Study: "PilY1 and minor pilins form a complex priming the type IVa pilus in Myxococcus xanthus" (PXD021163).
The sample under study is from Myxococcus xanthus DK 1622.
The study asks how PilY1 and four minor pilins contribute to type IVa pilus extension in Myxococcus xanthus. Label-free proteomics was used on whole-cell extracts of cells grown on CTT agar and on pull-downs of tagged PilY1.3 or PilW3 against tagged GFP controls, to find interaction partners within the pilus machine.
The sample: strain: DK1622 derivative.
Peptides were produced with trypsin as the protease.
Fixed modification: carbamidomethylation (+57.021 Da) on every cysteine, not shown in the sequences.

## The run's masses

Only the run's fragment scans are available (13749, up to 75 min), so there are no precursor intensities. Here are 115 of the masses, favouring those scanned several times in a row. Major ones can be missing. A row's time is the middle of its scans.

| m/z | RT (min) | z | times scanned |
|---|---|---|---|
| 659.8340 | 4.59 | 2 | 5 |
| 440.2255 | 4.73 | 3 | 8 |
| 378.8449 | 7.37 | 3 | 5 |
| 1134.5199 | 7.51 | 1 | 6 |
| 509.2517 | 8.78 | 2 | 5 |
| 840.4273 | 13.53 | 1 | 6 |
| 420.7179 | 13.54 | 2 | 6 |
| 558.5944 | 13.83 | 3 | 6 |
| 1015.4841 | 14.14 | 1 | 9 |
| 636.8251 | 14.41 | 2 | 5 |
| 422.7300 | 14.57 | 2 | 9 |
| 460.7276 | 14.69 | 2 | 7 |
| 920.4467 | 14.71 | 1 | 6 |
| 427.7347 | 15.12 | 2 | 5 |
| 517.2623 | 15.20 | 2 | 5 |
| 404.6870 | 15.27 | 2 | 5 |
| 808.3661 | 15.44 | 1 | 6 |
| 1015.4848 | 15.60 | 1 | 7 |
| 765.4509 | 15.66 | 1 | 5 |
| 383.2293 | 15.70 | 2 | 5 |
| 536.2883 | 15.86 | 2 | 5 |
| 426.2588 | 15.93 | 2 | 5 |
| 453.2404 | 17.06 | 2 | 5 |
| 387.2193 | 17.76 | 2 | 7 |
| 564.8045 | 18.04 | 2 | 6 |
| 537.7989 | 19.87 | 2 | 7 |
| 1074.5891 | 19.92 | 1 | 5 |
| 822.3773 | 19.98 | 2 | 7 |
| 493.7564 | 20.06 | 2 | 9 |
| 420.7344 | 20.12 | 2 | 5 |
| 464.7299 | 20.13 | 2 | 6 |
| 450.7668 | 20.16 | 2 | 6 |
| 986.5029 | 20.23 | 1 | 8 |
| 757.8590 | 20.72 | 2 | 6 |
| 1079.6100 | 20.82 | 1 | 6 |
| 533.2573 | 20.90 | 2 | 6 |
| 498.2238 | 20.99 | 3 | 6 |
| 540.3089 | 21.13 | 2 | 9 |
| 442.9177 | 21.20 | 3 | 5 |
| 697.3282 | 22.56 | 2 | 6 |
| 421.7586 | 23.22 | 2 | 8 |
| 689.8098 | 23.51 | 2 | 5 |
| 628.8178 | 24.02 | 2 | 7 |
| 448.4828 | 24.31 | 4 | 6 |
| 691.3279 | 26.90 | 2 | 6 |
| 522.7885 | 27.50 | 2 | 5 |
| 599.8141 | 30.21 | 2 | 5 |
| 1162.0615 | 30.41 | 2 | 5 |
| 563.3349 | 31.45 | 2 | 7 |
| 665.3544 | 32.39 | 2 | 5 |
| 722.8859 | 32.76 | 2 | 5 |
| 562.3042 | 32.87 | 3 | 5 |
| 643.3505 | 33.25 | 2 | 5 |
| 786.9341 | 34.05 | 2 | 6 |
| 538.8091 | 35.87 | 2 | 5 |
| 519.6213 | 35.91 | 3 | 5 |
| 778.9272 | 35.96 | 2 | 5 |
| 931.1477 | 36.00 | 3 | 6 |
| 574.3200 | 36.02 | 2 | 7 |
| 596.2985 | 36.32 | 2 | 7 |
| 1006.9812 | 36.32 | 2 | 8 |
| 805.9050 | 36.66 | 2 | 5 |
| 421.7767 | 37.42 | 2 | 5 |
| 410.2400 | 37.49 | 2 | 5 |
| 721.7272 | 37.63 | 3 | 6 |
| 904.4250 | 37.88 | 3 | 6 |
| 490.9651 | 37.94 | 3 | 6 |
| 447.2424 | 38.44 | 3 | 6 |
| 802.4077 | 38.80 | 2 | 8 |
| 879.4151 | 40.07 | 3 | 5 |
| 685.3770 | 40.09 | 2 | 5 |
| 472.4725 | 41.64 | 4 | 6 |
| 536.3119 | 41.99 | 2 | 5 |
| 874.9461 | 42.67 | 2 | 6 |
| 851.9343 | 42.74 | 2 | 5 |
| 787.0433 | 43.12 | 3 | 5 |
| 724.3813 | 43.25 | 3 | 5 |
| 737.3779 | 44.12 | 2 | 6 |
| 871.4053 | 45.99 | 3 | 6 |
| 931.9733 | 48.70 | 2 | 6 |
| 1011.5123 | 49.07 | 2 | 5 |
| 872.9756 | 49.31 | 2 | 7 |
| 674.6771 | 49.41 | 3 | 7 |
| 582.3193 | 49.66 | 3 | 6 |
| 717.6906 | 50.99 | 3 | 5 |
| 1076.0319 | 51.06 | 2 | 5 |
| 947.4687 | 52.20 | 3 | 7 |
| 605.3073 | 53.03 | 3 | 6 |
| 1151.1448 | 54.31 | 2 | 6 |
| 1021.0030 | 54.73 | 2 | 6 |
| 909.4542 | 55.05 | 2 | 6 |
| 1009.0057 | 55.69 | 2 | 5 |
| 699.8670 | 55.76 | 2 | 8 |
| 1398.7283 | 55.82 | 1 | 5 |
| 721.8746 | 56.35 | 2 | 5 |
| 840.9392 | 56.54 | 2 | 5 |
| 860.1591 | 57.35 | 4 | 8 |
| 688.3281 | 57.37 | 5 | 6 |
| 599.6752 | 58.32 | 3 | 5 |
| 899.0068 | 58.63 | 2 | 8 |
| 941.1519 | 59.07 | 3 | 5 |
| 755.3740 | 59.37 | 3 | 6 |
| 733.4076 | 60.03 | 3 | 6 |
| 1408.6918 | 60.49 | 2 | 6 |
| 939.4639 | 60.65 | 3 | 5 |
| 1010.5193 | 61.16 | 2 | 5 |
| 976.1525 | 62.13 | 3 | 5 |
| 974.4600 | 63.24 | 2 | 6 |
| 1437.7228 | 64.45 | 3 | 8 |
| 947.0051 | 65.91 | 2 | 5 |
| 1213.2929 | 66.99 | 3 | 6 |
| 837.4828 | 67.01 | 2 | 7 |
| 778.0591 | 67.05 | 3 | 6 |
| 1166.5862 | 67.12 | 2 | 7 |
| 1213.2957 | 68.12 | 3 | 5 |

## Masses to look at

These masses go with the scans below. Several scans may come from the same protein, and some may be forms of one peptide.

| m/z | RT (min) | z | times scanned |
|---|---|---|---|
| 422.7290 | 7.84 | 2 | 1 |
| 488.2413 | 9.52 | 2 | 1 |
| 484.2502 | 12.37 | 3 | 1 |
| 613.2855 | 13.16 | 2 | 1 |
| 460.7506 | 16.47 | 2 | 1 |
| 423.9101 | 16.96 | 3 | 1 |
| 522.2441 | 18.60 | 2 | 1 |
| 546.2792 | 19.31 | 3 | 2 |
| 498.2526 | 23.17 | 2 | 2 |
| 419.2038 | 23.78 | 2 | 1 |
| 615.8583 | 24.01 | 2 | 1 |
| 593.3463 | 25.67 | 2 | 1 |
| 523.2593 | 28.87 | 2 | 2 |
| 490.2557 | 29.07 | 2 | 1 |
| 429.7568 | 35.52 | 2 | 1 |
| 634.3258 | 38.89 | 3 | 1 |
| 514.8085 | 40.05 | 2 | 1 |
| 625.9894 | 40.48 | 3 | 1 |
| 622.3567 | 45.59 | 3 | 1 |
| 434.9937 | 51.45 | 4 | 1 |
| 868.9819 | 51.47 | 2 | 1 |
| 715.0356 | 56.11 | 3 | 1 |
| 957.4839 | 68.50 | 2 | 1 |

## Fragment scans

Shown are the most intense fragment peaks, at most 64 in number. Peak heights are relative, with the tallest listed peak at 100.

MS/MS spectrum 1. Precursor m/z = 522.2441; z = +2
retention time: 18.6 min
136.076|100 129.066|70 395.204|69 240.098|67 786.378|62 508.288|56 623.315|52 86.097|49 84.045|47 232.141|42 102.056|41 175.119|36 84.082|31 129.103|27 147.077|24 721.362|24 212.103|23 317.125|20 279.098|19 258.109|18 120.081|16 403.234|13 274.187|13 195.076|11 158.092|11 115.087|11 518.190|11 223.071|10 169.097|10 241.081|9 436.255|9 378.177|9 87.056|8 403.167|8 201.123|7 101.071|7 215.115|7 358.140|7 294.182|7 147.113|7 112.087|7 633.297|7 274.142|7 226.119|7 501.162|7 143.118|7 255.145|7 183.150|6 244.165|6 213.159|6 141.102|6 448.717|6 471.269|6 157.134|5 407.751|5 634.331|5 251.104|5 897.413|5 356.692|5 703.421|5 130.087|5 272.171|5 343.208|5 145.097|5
Identified fragments: y1 175.119, y2 232.141, y3 395.204, y4 508.288, y5 623.315, y6 786.378, b2 258.109, y1-NH3 158.092, y2-NH3 215.115, y3-NH3 378.177, y7-NH3 897.413, y7-H2O++ 448.717, b2-H2O 240.098, b2-NH3 241.081, b4-H2O 518.190, a1 102.056, int YD-CO 251.104, int YD 279.098, imm(E-H2O) 84.045, imm(L/I) 86.097, imm(Q) 101.071, imm(R-NH3) 112.087, imm(Y) 136.076
Peptide: EQYDIYGR - high, 99%
From: Ribonuclease, Rne/Rng family (MXAN_5640, Q1D0P4)

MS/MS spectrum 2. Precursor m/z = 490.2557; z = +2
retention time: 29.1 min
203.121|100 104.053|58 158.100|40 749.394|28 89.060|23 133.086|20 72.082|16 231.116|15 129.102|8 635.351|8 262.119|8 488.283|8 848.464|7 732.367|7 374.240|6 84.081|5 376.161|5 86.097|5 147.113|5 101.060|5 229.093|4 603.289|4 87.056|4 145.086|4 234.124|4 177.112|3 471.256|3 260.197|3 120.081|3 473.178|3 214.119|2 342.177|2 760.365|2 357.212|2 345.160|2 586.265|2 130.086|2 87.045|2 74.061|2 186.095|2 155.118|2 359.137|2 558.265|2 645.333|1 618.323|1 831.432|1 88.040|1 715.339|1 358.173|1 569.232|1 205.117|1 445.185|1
Identified fragments: y1 147.113, y2 260.197, y3 374.240, y4 488.283, y5 635.351, y6 749.394, y7 848.464, b2 231.116, b3 345.160, y1-H2O 129.102, y1-NH3 130.086, y3-NH3 357.212, y4-NH3 471.256, y5-NH3 618.323, y6-NH3 732.367, y7-NH3 831.432, a2 203.121, int VN 214.119, int NN 229.093, int NF-CO 234.124, int NF 262.119, int NNL 342.177, int NFN 376.161, imm(V) 72.082, imm(K-NH3) 84.081, imm(L/I) 86.097, imm(N) 87.056, imm(M) 104.053, imm(F) 120.081
Peptide: MVNFNNLK - high, 99%
From: YtxH domain-containing protein (MXAN_2720, Q1D8T6)

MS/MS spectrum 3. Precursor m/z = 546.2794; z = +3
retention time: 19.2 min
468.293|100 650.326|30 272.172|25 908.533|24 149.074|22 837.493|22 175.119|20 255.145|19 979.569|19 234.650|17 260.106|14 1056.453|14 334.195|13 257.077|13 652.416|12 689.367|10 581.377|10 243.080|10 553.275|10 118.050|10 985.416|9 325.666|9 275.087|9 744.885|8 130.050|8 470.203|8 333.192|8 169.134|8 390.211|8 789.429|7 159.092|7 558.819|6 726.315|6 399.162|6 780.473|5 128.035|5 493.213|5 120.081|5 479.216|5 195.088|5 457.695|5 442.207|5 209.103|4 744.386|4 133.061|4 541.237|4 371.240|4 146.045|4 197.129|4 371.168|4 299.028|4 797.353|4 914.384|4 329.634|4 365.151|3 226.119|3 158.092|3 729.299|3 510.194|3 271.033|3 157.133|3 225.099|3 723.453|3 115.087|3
Identified fragments: y1 175.119, y2 272.172, y3 371.240, y4 468.293, y4++ 234.650, y5 581.377, y6 652.416, y7 723.453, y8 780.473, y9 837.493, y10 908.533, y11 979.569, y12++ 558.819, y15++ 689.367, b2 260.106, b6++ 329.634, b7 729.299, b7++ 365.151, b10 914.384, b10++ 457.695, b11 985.416, b11++ 493.213, b12 1056.453, y1-NH3 158.092, y2-NH3 255.145, y16-H2O++ 744.386, y16-NH3++ 744.885, b2-NH3 243.080, int PV-CO 169.134, int PV 197.129, int HA 209.103, int SH 225.099, int SSSH 399.162
Peptide: MQSSSHAAGGAALPVPR - high, 99%
From: Cytochrome c oxidase, subunit III (coxC, Q1CZF0)

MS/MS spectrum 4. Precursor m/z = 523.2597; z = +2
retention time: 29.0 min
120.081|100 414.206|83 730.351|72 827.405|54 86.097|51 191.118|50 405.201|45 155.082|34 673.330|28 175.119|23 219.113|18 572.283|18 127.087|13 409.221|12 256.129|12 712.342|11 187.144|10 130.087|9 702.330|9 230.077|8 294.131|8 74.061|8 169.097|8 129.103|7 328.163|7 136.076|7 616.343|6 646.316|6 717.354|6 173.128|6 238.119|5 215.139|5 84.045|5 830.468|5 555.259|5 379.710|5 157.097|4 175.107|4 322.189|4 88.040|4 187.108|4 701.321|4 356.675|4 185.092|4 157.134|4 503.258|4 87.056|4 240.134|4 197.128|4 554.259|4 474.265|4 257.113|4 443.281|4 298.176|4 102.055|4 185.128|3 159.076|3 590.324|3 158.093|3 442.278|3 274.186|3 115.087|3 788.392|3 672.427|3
Identified fragments: y1 175.119, y2 322.189, y3 409.221, y4 572.283, y5 673.330, y6 730.351, y7 827.405, y7++ 414.206, b2 219.113, y1-NH3 158.093, y4-NH3 555.259, y5-H2O++ 328.163, y6-H2O 712.342, y6-H2O++ 356.675, y7-H2O++ 405.201, a2 191.118, int PG-CO 127.087, int PG 155.082, int GT 159.076, int AP 169.097, int PGT-H2O 238.119, int PGT 256.129, imm(T) 74.061, imm(F) 120.081, imm(Y) 136.076
Peptide: FAPGTYSFR - high, 99%
From: Ig-like domain-containing protein (MXAN_5752, Q1D0D4)

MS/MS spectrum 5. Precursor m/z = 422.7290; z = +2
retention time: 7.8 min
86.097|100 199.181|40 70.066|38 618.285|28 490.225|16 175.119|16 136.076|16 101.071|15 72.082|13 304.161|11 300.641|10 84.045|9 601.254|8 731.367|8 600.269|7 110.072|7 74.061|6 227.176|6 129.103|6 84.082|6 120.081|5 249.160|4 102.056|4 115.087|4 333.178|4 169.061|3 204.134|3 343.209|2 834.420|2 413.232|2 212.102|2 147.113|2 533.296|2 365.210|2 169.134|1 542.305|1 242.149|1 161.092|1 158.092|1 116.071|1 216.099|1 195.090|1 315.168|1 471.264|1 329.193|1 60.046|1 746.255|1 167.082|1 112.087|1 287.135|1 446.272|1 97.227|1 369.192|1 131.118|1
Identified fragments: y1 175.119, y2 304.161, y4 490.225, y5 618.285, y6 731.367, b2 227.176, y1-NH3 158.092, y2-NH3 287.135, y5-H2O 600.269, y5-NH3 601.254, y5-H2O++ 300.641, a2 199.181, int LQ 242.149, imm(E-H2O) 84.045, imm(L/I) 86.097, imm(Q) 101.071, imm(E) 102.056, imm(R-NH3) 112.087
Peptide: LLQGEER - high, 99%
From: Ribonuclease, Rne/Rng family (MXAN_5640, Q1D0P4)

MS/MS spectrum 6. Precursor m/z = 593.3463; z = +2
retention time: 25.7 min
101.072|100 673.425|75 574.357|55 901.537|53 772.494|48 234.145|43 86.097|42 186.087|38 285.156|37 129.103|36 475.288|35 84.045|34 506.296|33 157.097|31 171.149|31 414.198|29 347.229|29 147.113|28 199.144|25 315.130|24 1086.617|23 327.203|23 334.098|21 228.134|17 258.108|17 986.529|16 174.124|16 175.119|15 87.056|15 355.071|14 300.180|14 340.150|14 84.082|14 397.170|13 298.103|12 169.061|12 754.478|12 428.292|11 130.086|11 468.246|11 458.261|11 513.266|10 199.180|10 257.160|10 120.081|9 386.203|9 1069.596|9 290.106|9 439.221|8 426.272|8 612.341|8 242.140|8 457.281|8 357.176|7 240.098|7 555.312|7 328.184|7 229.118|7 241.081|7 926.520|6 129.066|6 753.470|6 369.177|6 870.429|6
Identified fragments: y1 147.113, y2 234.145, y3 347.229, y4 475.288, y5 574.357, y6 673.425, y7 772.494, y8 901.537, y10 1086.617, b2 157.097, b3 285.156, b4 414.198, b5 513.266, b6 612.341, y1-NH3 130.086, y4-H2O 457.281, y4-NH3 458.261, y7-H2O 754.478, y9-H2O++ 506.296, y10-NH3 1069.596, b4-NH3 397.170, a2 129.103, a3 257.160, a4 386.203, int VV-CO 171.149, int GQ 186.087, int VV 199.144, int VQ 228.134, int EV 229.118, int QE-H2O 240.098, int QE 258.108, int GQE 315.130, int VVQ 327.203, int QEV 357.176, int VVVQ 426.272, imm(E-H2O) 84.045, imm(K-NH3) 84.082, imm(L/I) 86.097, imm(Q) 101.072
Peptide: VGQEVVVQISK - high, 99%
From: Ribonuclease, Rne/Rng family (MXAN_5640, Q1D0P4)

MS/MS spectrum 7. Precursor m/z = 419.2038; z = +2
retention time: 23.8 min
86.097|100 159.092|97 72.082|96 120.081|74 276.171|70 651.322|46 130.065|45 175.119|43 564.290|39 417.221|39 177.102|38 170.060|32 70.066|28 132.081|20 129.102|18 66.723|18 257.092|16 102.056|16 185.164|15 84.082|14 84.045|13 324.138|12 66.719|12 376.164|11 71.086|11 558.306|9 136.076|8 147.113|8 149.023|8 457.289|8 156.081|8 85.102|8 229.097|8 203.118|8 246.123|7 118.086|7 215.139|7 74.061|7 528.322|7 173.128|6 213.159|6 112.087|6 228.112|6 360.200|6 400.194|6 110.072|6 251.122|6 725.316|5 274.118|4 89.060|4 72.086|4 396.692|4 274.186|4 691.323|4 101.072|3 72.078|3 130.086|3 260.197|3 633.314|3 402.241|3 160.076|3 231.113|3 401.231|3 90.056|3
Identified fragments: y1 175.119, y3 360.200, y4 417.221, y5 564.290, y6 651.322, b2 274.118, y4-NH3 400.194, y6-H2O 633.314, a2 246.123, imm(Q-NH3) 84.045, imm(Q) 101.072, imm(R-NH3) 112.087, imm(F) 120.081, imm(W) 159.092
Peptide: WSFGGQR - high, 99%
From: Ig-like domain-containing protein (MXAN_5752, Q1D0D4)

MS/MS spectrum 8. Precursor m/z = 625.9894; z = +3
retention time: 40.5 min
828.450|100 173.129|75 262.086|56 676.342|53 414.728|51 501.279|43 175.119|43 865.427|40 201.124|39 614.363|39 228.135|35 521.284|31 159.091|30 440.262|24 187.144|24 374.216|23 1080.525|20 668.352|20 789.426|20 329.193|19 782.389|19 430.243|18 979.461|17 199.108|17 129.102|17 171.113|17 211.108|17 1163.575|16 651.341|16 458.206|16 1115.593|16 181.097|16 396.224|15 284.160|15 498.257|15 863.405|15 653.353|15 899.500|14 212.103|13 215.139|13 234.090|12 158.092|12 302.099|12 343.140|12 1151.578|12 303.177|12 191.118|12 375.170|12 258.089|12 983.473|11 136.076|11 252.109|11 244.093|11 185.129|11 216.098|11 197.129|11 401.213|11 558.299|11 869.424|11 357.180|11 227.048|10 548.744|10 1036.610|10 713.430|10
Identified fragments: y1 175.119, y4 440.262, y8 828.450, y8++ 414.728, y11 1115.593, y11++ 558.299, y12++ 651.341, b2 262.086, b3 375.170, y1-NH3 158.092, b4-H2O 458.206, a2 234.090, imm(W) 159.091
Peptide: TCITVWSSLPGPHPAPR - fairly high, 90%
From: DNA methylase adenine-specific domain-containing protein (MXAN_5861, Q1D025)

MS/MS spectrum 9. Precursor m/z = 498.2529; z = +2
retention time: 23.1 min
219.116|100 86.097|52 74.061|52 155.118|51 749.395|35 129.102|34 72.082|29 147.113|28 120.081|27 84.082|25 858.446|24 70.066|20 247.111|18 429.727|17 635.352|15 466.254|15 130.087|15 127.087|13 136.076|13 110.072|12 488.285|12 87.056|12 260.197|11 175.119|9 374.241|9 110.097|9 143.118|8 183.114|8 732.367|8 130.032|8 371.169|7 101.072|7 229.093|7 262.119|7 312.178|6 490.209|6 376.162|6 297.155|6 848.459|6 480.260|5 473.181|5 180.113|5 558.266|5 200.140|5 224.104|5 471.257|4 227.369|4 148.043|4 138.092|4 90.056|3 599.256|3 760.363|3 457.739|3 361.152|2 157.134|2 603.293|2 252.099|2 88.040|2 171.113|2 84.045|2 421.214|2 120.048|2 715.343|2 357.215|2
Against scan 2, this peptide measures about 15.99 Da heavier. Shared peaks include that scan's y1, y2, y3, y4, y5, y6 and y7. Shifted by that mass: that scan's b2 to 247.111, b3 to 361.152.
Identified fragments: y1 147.113, y2 260.197, y3 374.241, y4 488.285, y5 635.352, y6 749.395, y7 848.459, b2 247.111, b3 361.152, y1-H2O 129.102, y1-NH3 130.087, y3-NH3 357.215, y4-NH3 471.257, y6-NH3 732.367, b2-CH4SO 183.114, b3-CH4SO 297.155, b4-H2O 490.209, b5-CH4SO 558.266, a1 120.048, a2 219.116, parent-CH4SO++ 466.254, int NN 229.093, int NF 262.119, int NFN 376.162, imm(V) 72.082, imm(K-NH3) 84.082, imm(L/I) 86.097, imm(N) 87.056, imm(F) 120.081
Peptide: M[Oxidation]VNFNNLK - high, 99%
From: YtxH domain-containing protein (MXAN_2720, Q1D8T6)

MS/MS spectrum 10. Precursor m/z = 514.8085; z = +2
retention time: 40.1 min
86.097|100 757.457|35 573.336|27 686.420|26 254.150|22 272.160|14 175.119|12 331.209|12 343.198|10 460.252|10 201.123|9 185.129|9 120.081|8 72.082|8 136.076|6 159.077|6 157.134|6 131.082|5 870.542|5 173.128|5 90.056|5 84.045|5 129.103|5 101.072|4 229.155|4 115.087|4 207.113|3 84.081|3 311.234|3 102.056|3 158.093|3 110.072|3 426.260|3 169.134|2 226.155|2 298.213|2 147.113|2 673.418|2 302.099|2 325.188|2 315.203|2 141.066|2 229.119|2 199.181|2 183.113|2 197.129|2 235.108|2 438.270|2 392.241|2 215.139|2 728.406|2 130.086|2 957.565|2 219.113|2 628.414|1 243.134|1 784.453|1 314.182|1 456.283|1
Identified fragments: y1 175.119, y3 331.209, y4 460.252, y5 573.336, y6 686.420, y7 757.457, y8 870.542, y9 957.565, b2 159.077, b3 272.160, b4 343.198, b5 456.283, y1-NH3 158.093, y3-NH3 314.182, b2-H2O 141.066, b3-H2O 254.150, b4-H2O 325.188, b5-H2O 438.270, a2 131.082, a4 315.203, int IA-CO 157.134, int SI-CO 173.128, int SI-H2O 183.113, int IA 185.129, int SI 201.123, int LE-CO 215.139, int LE 243.134, int IAI 298.213, imm(V) 72.082, imm(E-H2O) 84.045, imm(L/I) 86.097, imm(E) 102.056
Peptide: ASIAILEGVR - high, 99%
From: Ribosome-recycling factor (frr, Q1D1I2)

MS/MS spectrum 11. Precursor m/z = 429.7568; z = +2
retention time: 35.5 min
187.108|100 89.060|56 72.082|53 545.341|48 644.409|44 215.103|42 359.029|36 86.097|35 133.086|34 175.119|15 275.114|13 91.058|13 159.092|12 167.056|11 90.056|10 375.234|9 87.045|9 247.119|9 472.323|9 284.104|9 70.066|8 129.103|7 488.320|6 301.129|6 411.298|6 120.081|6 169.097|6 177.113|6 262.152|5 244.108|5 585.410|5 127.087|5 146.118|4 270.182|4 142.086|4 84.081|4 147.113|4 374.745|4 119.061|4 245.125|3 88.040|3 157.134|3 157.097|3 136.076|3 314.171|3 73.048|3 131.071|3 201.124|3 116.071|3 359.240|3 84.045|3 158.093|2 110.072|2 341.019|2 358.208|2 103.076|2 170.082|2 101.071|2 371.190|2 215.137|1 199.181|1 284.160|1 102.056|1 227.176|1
Identified fragments: y1 175.119, y2 262.152, y3 375.234, y4 488.320, y5 545.341, y6 644.409, b2 215.103, b3 314.171, b4 371.190, y1-NH3 158.093, y2-NH3 245.125, y3-NH3 358.208, a1 88.040, a2 187.108, int VG-CO 129.103, int VG 157.097, int LL-CO 199.181, int LS 201.124, int LL 227.176, int VGL 270.182, imm(V) 72.082, imm(L/I) 86.097
Peptide: DVVGLLSR - high, 99%
From: Transporter, CorA metal ion transporter family (MXAN_3279, Q1D795)

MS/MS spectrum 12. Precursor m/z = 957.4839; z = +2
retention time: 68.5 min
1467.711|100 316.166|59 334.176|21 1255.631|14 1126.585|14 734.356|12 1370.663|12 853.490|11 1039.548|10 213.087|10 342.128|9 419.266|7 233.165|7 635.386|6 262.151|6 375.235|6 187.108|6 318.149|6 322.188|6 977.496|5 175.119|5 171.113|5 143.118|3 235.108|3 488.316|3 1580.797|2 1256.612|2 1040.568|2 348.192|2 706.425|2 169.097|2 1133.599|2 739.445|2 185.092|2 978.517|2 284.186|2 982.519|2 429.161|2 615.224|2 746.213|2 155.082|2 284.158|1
Identified fragments: y1 175.119, y2 262.151, y3 375.235, y4 488.316, y5 635.386, y6 706.425, y7 853.490, y8 982.519, y9 1039.548, y10 1126.585, y11 1255.631, y12 1370.663, y13 1467.711, y13++ 734.356, y14 1580.797, b2 187.108, b3 334.176, b2-H2O 169.097, b3-H2O 316.166, int PD-CO 185.092, int PD 213.087, int SF 235.108, int PDE 342.128, int SFL 348.192, int PDES 429.161, int PDESGE 615.224
Peptide: VSFLPDESGEFAFILSR - high, 99%
From: Lipoprotein (MXAN_6837, Q1CXB9)

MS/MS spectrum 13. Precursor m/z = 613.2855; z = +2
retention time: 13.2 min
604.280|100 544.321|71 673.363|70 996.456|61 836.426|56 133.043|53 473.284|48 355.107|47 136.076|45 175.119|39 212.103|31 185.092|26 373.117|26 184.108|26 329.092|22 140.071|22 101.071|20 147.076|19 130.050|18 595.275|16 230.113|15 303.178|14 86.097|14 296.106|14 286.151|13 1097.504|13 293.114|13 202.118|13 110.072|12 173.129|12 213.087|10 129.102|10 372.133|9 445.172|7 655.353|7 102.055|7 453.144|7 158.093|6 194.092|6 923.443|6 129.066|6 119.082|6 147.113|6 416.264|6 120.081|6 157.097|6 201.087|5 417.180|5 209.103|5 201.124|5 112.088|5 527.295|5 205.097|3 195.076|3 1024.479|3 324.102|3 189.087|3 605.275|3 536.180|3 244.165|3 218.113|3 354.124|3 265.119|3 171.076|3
Identified fragments: y1 175.119, y2 303.178, y3 416.264, y4 473.284, y5 544.321, y6 673.363, y7 836.426, y8 996.456, y9 1097.504, b2 230.113, y1-NH3 158.093, y2-NH3 286.151, y5-NH3 527.295, y6-H2O 655.353, b2-H2O 212.103, b2-NH3 213.087, b3-H2O 372.133, b3-NH3 373.117, b4-NH3 536.180, a1 101.071, a2 202.118, parent-H2O++ 604.280, int AG 129.066, int EA 201.087, int YE-CO 265.119, int YE 293.114, int CY-CO 296.106, int CY 324.102, int CYE 453.144, imm(L/I) 86.097, imm(E) 102.055, imm(R-NH3) 112.088, imm(C(cam)) 133.043, imm(Y) 136.076
Peptide: QTCYEAGLQR - high, 99%
From: Ig-like domain-containing protein (MXAN_5752, Q1D0D4)

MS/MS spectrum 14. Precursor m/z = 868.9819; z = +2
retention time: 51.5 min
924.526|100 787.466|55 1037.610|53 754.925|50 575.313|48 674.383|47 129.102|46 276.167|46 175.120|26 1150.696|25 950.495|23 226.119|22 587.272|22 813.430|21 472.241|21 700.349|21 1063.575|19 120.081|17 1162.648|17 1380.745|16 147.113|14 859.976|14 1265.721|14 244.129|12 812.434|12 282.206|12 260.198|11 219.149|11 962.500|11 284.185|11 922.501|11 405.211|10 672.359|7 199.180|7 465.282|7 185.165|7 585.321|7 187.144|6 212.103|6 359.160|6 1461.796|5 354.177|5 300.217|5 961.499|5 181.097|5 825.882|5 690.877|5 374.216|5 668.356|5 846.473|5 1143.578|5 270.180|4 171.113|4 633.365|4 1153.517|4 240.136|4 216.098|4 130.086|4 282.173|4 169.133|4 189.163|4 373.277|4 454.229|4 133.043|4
Identified fragments: y1 175.120, y2 276.167, y3 405.211, y5 575.313, y6 674.383, y7 787.466, y8 924.526, y9 1037.610, y10 1150.696, y11 1265.721, y11++ 633.365, y12 1380.745, y12++ 690.877, y13++ 754.925, y14++ 812.434, b4 472.241, b5 587.272, b6 700.349, b7 813.430, b8 950.495, b9 1063.575, b10 1162.648, b13 1461.796, b4-H2O 454.229, a6 672.359, a8 922.501, parent-H2O++ 859.976, int GL 171.113, int DK 244.129, int LVG 270.180
Peptide: LDKDDLLHLVGLETR - high, 99%
From: YtxH domain-containing protein (MXAN_2720, Q1D8T6)

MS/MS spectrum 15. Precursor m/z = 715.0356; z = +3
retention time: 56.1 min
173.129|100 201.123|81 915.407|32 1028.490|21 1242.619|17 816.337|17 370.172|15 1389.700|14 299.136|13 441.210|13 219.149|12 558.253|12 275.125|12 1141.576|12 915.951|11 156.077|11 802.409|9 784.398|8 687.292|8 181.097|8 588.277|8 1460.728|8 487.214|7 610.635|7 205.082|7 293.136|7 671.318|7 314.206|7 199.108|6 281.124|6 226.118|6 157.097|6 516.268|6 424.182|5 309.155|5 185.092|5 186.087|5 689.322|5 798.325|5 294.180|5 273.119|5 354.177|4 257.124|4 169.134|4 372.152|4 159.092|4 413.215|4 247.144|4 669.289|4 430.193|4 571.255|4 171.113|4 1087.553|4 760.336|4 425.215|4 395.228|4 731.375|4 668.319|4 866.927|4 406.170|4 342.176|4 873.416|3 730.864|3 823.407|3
Identified fragments: y1 156.077, y2 293.136, y3 430.193, y4 487.214, y5 558.253, y6 687.292, y7 816.337, y8 915.407, y9 1028.490, y10 1141.576, y11 1242.619, y12 1389.700, y13 1460.728, y13++ 730.864, y15++ 823.407, y16++ 866.927, y17+++ 610.635, b2 201.123, b3 314.206, y2-H2O 275.125, y6-H2O 669.289, y7-H2O 798.325, a2 173.129, int PS-CO 157.097, int PS 185.092, int NA 186.087, int NAA 257.124, int SNA 273.119, int PSN-H2O 281.124, int PSN 299.136, int PSNA 370.172, int PSNAA 441.210, int PSNAAF 588.277
Peptide: SILPSNAAFTLIVEEAGHHH - high, 99%
From: Lipoprotein (MXAN_6837, Q1CXB9)

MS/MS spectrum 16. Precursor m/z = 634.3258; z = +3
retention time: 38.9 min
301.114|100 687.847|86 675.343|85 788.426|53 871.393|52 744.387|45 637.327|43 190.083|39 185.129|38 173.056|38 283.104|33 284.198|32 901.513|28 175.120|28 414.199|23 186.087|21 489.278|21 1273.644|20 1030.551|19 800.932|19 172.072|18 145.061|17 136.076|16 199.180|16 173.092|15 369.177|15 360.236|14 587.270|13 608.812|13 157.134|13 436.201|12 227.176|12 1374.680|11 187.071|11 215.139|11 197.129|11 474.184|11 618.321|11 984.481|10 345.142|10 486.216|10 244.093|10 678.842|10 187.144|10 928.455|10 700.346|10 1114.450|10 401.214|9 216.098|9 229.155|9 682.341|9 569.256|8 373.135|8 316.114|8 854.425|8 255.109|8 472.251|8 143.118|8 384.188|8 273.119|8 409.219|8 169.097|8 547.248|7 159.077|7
Identified fragments: y3 360.236, y4 489.278, y5 618.321, y6 675.343, y7 788.426, y8 901.513, y9 1030.551, y11++ 608.812, y12 1273.644, y12++ 637.327, y13 1374.680, y13++ 687.847, y14++ 744.387, y15++ 800.932, b2 173.056, b3 301.114, b4 414.199, y4-NH3 472.251, y13-H2O++ 678.842, b3-H2O 283.104, a2 145.061, a3 273.119, int TG 159.077, int GQ 186.087, int GE 187.071, int LT-CO 187.144, int LT-H2O 197.129, int LL-CO 199.180, int LT 215.139, int TGG 216.098, int LL 227.176, int GGE 244.093, int LLG 284.198, int GEE 316.114, int TGGE 345.142, int GGEE 373.135
Peptide: DGQLLTGGEELLGEEGRK - high, 99%
From: Transporter, CorA metal ion transporter family (MXAN_3279, Q1D795)

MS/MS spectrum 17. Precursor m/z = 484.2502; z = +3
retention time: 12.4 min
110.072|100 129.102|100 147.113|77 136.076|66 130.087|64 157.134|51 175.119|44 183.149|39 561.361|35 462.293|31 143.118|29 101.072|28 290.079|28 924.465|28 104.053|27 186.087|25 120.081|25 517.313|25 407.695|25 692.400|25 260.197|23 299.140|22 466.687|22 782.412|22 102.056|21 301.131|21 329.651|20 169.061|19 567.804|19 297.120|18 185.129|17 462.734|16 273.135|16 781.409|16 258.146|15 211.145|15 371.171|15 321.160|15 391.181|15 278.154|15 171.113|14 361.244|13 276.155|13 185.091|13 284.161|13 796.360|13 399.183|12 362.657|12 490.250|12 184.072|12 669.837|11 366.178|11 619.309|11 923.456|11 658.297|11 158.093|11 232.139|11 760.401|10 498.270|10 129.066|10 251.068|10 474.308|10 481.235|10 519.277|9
Identified fragments: y1 147.113, y2 260.197, y3 361.244, y4 462.293, y5 561.361, y6 692.400, b2 301.131, b5 658.297, b5++ 329.651, y1-H2O 129.102, y1-NH3 130.087, b6-H2O++ 371.171, a2 273.135, imm(M) 104.053, imm(H) 110.072, imm(Y) 136.076
Peptide: HYKNDTMVTTLK - high, 99%
From: Thioredoxin domain-containing protein (MXAN_0290, Q1DFK3)

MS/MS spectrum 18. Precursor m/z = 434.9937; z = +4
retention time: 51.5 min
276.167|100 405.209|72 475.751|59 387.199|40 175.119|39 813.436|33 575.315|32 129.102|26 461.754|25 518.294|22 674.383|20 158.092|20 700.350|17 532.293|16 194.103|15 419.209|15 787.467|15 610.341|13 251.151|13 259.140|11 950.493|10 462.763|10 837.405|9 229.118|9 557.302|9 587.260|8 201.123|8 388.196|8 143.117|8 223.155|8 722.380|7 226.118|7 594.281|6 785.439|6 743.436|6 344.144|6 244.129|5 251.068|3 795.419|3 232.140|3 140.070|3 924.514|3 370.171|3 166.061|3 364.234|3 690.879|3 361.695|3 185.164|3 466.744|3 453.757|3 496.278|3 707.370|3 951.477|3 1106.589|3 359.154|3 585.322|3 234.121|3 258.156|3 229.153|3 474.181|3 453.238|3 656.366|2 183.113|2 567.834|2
Same neutral mass as scan 14, in a different charge state and at about the same time. The peaks in common include scan 14's b8, y1, y2, y3, y5, y6, y7 and y12++.
Identified fragments: y1 175.119, y2 276.167, y3 405.209, y4 518.294, y5 575.315, y6 674.383, y7 787.467, y8++ 462.763, y12++ 690.879, b2 229.118, b6 700.350, b7 813.436, b8 950.493, b8++ 475.751, b9++ 532.293, b11++ 610.341, y1-NH3 158.092, y2-H2O 258.156, y2-NH3 259.140, y3-H2O 387.199, y3-H2O++ 194.103, y5-H2O 557.302, y6-H2O 656.366, y8-H2O++ 453.757, b7-H2O 795.419, b8-H2O++ 466.744, a2 201.123, a7 785.439, int LH-CO 223.155, int DK 244.129, int LH 251.151, int DDL 344.144, int DKD 359.154, int LLH 364.234, int DKDD 474.181
Peptide: LDKDDLLHLVGLETR - high, 99%
From: YtxH domain-containing protein (MXAN_2720, Q1D8T6)

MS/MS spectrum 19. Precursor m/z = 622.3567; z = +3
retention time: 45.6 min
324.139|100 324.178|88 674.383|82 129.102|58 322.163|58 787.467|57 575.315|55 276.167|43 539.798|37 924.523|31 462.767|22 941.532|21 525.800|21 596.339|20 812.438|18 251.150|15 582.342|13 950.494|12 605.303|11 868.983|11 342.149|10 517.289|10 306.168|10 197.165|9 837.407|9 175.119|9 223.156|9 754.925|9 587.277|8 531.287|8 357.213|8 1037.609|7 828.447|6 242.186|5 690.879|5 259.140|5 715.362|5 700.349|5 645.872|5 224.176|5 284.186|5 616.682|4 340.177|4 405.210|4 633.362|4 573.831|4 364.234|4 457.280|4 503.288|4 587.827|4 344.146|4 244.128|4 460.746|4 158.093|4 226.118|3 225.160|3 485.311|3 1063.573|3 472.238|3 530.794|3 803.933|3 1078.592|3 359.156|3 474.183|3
Against scan 14, the neutral mass is about 128.10 Da heavier. Shared peaks include scan 14's y6, y7, y8, y9, y11++, y12++, y13++ and y14++. Moved by the same mass: scan 14's b5 to 715.362 (b6 here), b6 to 828.447 (b7 here), b7 to 941.532 (b8 here), b8 to 1078.592 (b9 here).
Identified fragments: y1 175.119, y2 276.167, y3 405.210, y5 575.315, y6 674.383, y7 787.467, y8 924.523, y8++ 462.767, y9 1037.609, y11++ 633.362, y12++ 690.879, y13++ 754.925, y14++ 812.438, y15++ 868.983, b2 242.186, b3 357.213, b4 485.311, b6 715.362, b7 828.447, b8 941.532, b9 1078.592, b9++ 539.798, b10++ 596.339, b11++ 645.872, y1-NH3 158.093, y2-NH3 259.140, y14-NH3++ 803.933, b2-H2O 224.176, b2-NH3 225.160, b9-H2O++ 530.794, b9-NH3++ 531.287, b10-NH3++ 587.827, parent-NH3+++ 616.682, int LH-CO 223.156, int DK 244.128, int LH 251.150, int DDL 344.146, int DKD 359.156, int LLH 364.234, int LDKD 472.238, int DKDD 474.183
Peptide: KLDKDDLLHLVGLETR - high, 99%
From: YtxH domain-containing protein (MXAN_2720, Q1D8T6)

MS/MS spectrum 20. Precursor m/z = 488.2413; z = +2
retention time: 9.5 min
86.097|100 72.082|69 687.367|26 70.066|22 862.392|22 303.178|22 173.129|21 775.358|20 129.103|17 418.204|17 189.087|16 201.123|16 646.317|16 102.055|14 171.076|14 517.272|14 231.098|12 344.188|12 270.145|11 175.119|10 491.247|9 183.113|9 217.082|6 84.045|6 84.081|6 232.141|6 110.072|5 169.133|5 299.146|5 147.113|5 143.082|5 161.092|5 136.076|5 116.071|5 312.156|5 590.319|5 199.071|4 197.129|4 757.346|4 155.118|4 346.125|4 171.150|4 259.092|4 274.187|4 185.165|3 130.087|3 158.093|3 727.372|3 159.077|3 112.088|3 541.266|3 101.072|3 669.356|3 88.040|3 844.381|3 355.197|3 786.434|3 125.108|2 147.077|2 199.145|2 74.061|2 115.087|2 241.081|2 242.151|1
Identified fragments: y1 175.119, y2 232.141, y3 303.178, y4 418.204, y5 517.272, y6 646.317, y7 775.358, y8 862.392, b2 201.123, y1-NH3 158.093, y7-H2O 757.346, y8-H2O 844.381, b2-H2O 183.113, b3-H2O 312.156, a2 173.129, int SE-CO 189.087, int SE-H2O 199.071, int SE 217.082, int EE-CO 231.098, int EE-H2O 241.081, int EE 259.092, int SEE 346.125, imm(V) 72.082, imm(E-H2O) 84.045, imm(L/I) 86.097, imm(D) 88.040, imm(E) 102.055, imm(R-NH3) 112.088
Peptide: LSEEVDAGR - high, 99%
From: ABC transporter, ATP-binding protein (MXAN_6003, Q1CZN5)

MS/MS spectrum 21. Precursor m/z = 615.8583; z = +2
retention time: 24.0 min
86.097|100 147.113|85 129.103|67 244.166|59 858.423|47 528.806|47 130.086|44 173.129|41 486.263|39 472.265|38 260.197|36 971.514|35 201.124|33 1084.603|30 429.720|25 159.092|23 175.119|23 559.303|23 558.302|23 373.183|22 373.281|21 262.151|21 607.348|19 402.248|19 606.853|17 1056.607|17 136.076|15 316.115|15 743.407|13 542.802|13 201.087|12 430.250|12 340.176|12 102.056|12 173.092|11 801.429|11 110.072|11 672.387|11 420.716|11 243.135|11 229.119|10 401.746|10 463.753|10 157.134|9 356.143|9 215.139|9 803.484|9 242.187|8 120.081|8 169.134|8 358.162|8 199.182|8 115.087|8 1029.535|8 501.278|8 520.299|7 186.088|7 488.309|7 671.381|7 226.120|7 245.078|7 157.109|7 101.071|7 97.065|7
Identified fragments: y1 147.113, y2 260.197, y3 373.281, y4 488.309, b3 373.183, b4 501.278, b6 743.407, b7++ 429.720, b8 971.514, b8++ 486.263, b9 1084.603, b9++ 542.802, y1-H2O 129.103, y1-NH3 130.086, y2-H2O 242.187, y9-H2O++ 528.806, b7-H2O++ 420.716, a9 1056.607, parent-H2O++ 606.853, parent-NH3++ 607.348, int DL-CO 201.124, int IE-CO 215.139, int DL 229.119, int IE 243.135, int ED 245.078, int IED 358.162, imm(L/I) 86.097, imm(E) 102.056
Peptide: RTDKIEDLLK - high, 99%
From: Ribonuclease, Rne/Rng family (MXAN_5640, Q1D0P4)

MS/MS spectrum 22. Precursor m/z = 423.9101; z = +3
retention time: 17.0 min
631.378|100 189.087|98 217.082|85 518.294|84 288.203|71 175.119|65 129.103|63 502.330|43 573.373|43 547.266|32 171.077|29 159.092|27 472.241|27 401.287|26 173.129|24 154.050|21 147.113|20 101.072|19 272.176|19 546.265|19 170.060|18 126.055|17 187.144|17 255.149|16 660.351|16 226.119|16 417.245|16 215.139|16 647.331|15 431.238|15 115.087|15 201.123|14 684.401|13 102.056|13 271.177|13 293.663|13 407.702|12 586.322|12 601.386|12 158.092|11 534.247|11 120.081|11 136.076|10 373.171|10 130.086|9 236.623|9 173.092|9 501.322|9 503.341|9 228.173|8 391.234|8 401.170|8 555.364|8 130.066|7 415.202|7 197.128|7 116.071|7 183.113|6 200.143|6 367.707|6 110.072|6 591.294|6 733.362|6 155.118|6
Identified fragments: y1 175.119, y2 288.203, y3 401.287, y4 502.330, y5 573.373, b2 228.173, b4 472.241, b4++ 236.623, y1-NH3 158.092, y2-NH3 271.177, y5-H2O 555.364, y6-NH3 684.401, y7-NH3++ 391.234, int KED 373.171, imm(Q) 101.072, imm(E) 102.056
Peptide: VKEDPQATLIR - high, 99%
From: Transporter, CorA metal ion transporter family (MXAN_3279, Q1D795)

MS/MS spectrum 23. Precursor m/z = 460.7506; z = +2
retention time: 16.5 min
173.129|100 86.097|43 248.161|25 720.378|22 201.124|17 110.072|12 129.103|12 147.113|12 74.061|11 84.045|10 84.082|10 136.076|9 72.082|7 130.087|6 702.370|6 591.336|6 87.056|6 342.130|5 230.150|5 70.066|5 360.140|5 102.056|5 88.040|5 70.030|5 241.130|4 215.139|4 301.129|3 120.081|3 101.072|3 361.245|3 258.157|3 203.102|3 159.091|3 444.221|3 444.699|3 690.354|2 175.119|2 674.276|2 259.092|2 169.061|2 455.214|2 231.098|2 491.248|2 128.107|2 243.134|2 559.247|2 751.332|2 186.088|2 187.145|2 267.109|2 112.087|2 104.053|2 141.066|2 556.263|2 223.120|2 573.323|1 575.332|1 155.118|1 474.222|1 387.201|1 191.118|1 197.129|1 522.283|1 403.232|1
Identified fragments: y1 147.113, y2 248.161, y3 361.245, y5 591.336, y6 720.378, b2 201.124, y1-H2O 129.103, y1-NH3 130.087, y2-H2O 230.150, y5-H2O 573.323, y6-H2O 702.370, a2 173.129, int TI-CO 187.145, int TI-H2O 197.129, int ET-CO 203.102, int TI 215.139, int ET 231.098, int LE 243.134, int EE 259.092, int EET-H2O 342.130, int EET 360.140, imm(T) 74.061, imm(E-H2O) 84.045, imm(K-NH3) 84.082, imm(L/I) 86.097, imm(E) 102.056
Peptide: SLEETITK - high, 99%
From: Ribonuclease, Rne/Rng family (MXAN_5640, Q1D0P4)

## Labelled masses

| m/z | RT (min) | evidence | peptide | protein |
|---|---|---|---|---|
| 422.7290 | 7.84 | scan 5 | LLQGEER | Ribonuclease, Rne/Rng family (Q1D0P4) |
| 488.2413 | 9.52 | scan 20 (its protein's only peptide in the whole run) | LSEEVDAGR | ABC transporter, ATP-binding protein (Q1CZN5) (rests on one peptide) |
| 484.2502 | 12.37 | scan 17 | HYKNDTMVTTLK | Thioredoxin domain-containing protein (Q1DFK3) |
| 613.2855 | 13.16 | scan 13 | QTCYEAGLQR | Ig-like domain-containing protein (Q1D0D4) |
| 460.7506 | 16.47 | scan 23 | SLEETITK | Ribonuclease, Rne/Rng family (Q1D0P4) |
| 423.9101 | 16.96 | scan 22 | VKEDPQATLIR | Transporter, CorA metal ion transporter family (Q1D795) |
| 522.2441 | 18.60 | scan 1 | EQYDIYGR | Ribonuclease, Rne/Rng family (Q1D0P4) |
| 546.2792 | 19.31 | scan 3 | MQSSSHAAGGAALPVPR | coxC |
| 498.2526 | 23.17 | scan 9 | M[Oxidation]VNFNNLK | YtxH domain-containing protein (Q1D8T6) |
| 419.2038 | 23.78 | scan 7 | WSFGGQR | Ig-like domain-containing protein (Q1D0D4) |
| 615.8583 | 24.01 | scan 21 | RTDKIEDLLK | Ribonuclease, Rne/Rng family (Q1D0P4) |
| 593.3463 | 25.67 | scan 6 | VGQEVVVQISK | Ribonuclease, Rne/Rng family (Q1D0P4) |
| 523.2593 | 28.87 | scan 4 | FAPGTYSFR | Ig-like domain-containing protein (Q1D0D4) |
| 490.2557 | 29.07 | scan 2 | MVNFNNLK | YtxH domain-containing protein (Q1D8T6) |
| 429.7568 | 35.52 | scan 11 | DVVGLLSR | Transporter, CorA metal ion transporter family (Q1D795) |
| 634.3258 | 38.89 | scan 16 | DGQLLTGGEELLGEEGRK | Transporter, CorA metal ion transporter family (Q1D795) |
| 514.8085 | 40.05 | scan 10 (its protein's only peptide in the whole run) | ASIAILEGVR | frr (rests on one peptide) |
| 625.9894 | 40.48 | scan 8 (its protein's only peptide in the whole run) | TCITVWSSLPGPHPAPR | DNA methylase adenine-specific domain-containing protein (Q1D025) (rests on one peptide) |
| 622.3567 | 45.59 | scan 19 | KLDKDDLLHLVGLETR | YtxH domain-containing protein (Q1D8T6) |
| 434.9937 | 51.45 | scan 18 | LDKDDLLHLVGLETR | YtxH domain-containing protein (Q1D8T6) |
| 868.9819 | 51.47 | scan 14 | LDKDDLLHLVGLETR | YtxH domain-containing protein (Q1D8T6) |
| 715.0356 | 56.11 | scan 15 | SILPSNAAFTLIVEEAGHHH | Lipoprotein (Q1CXB9) |
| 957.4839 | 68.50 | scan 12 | VSFLPDESGEFAFILSR | Lipoprotein (Q1CXB9) |

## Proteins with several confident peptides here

- Scans 1, 5, 6, 21 and 23: 5 peptides of Ribonuclease, Rne/Rng family (MXAN_5640, Q1D0P4). These scans cover residues 355-375, 581-588, 717-723 and 748-755 of its 936 residues.
- Scans 2, 9, 14, 18 and 19: 3 peptides of YtxH domain-containing protein (MXAN_2720, Q1D8T6). These scans cover residues 1-24 of its 99 residues.
- Scans 4, 7 and 13: 3 peptides of Ig-like domain-containing protein (MXAN_5752, Q1D0D4). These scans cover residues 40-46, 86-94 and 247-256 of its 344 residues.
- Scans 11, 16 and 22: 3 peptides of Transporter, CorA metal ion transporter family (MXAN_3279, Q1D795). These scans cover residues 21-38, 132-142 and 208-215 of its 326 residues.
- Scans 12 and 15: 2 peptides of Lipoprotein (MXAN_6837, Q1CXB9). These scans cover residues 141-157 and 208-227 of its 227 residues.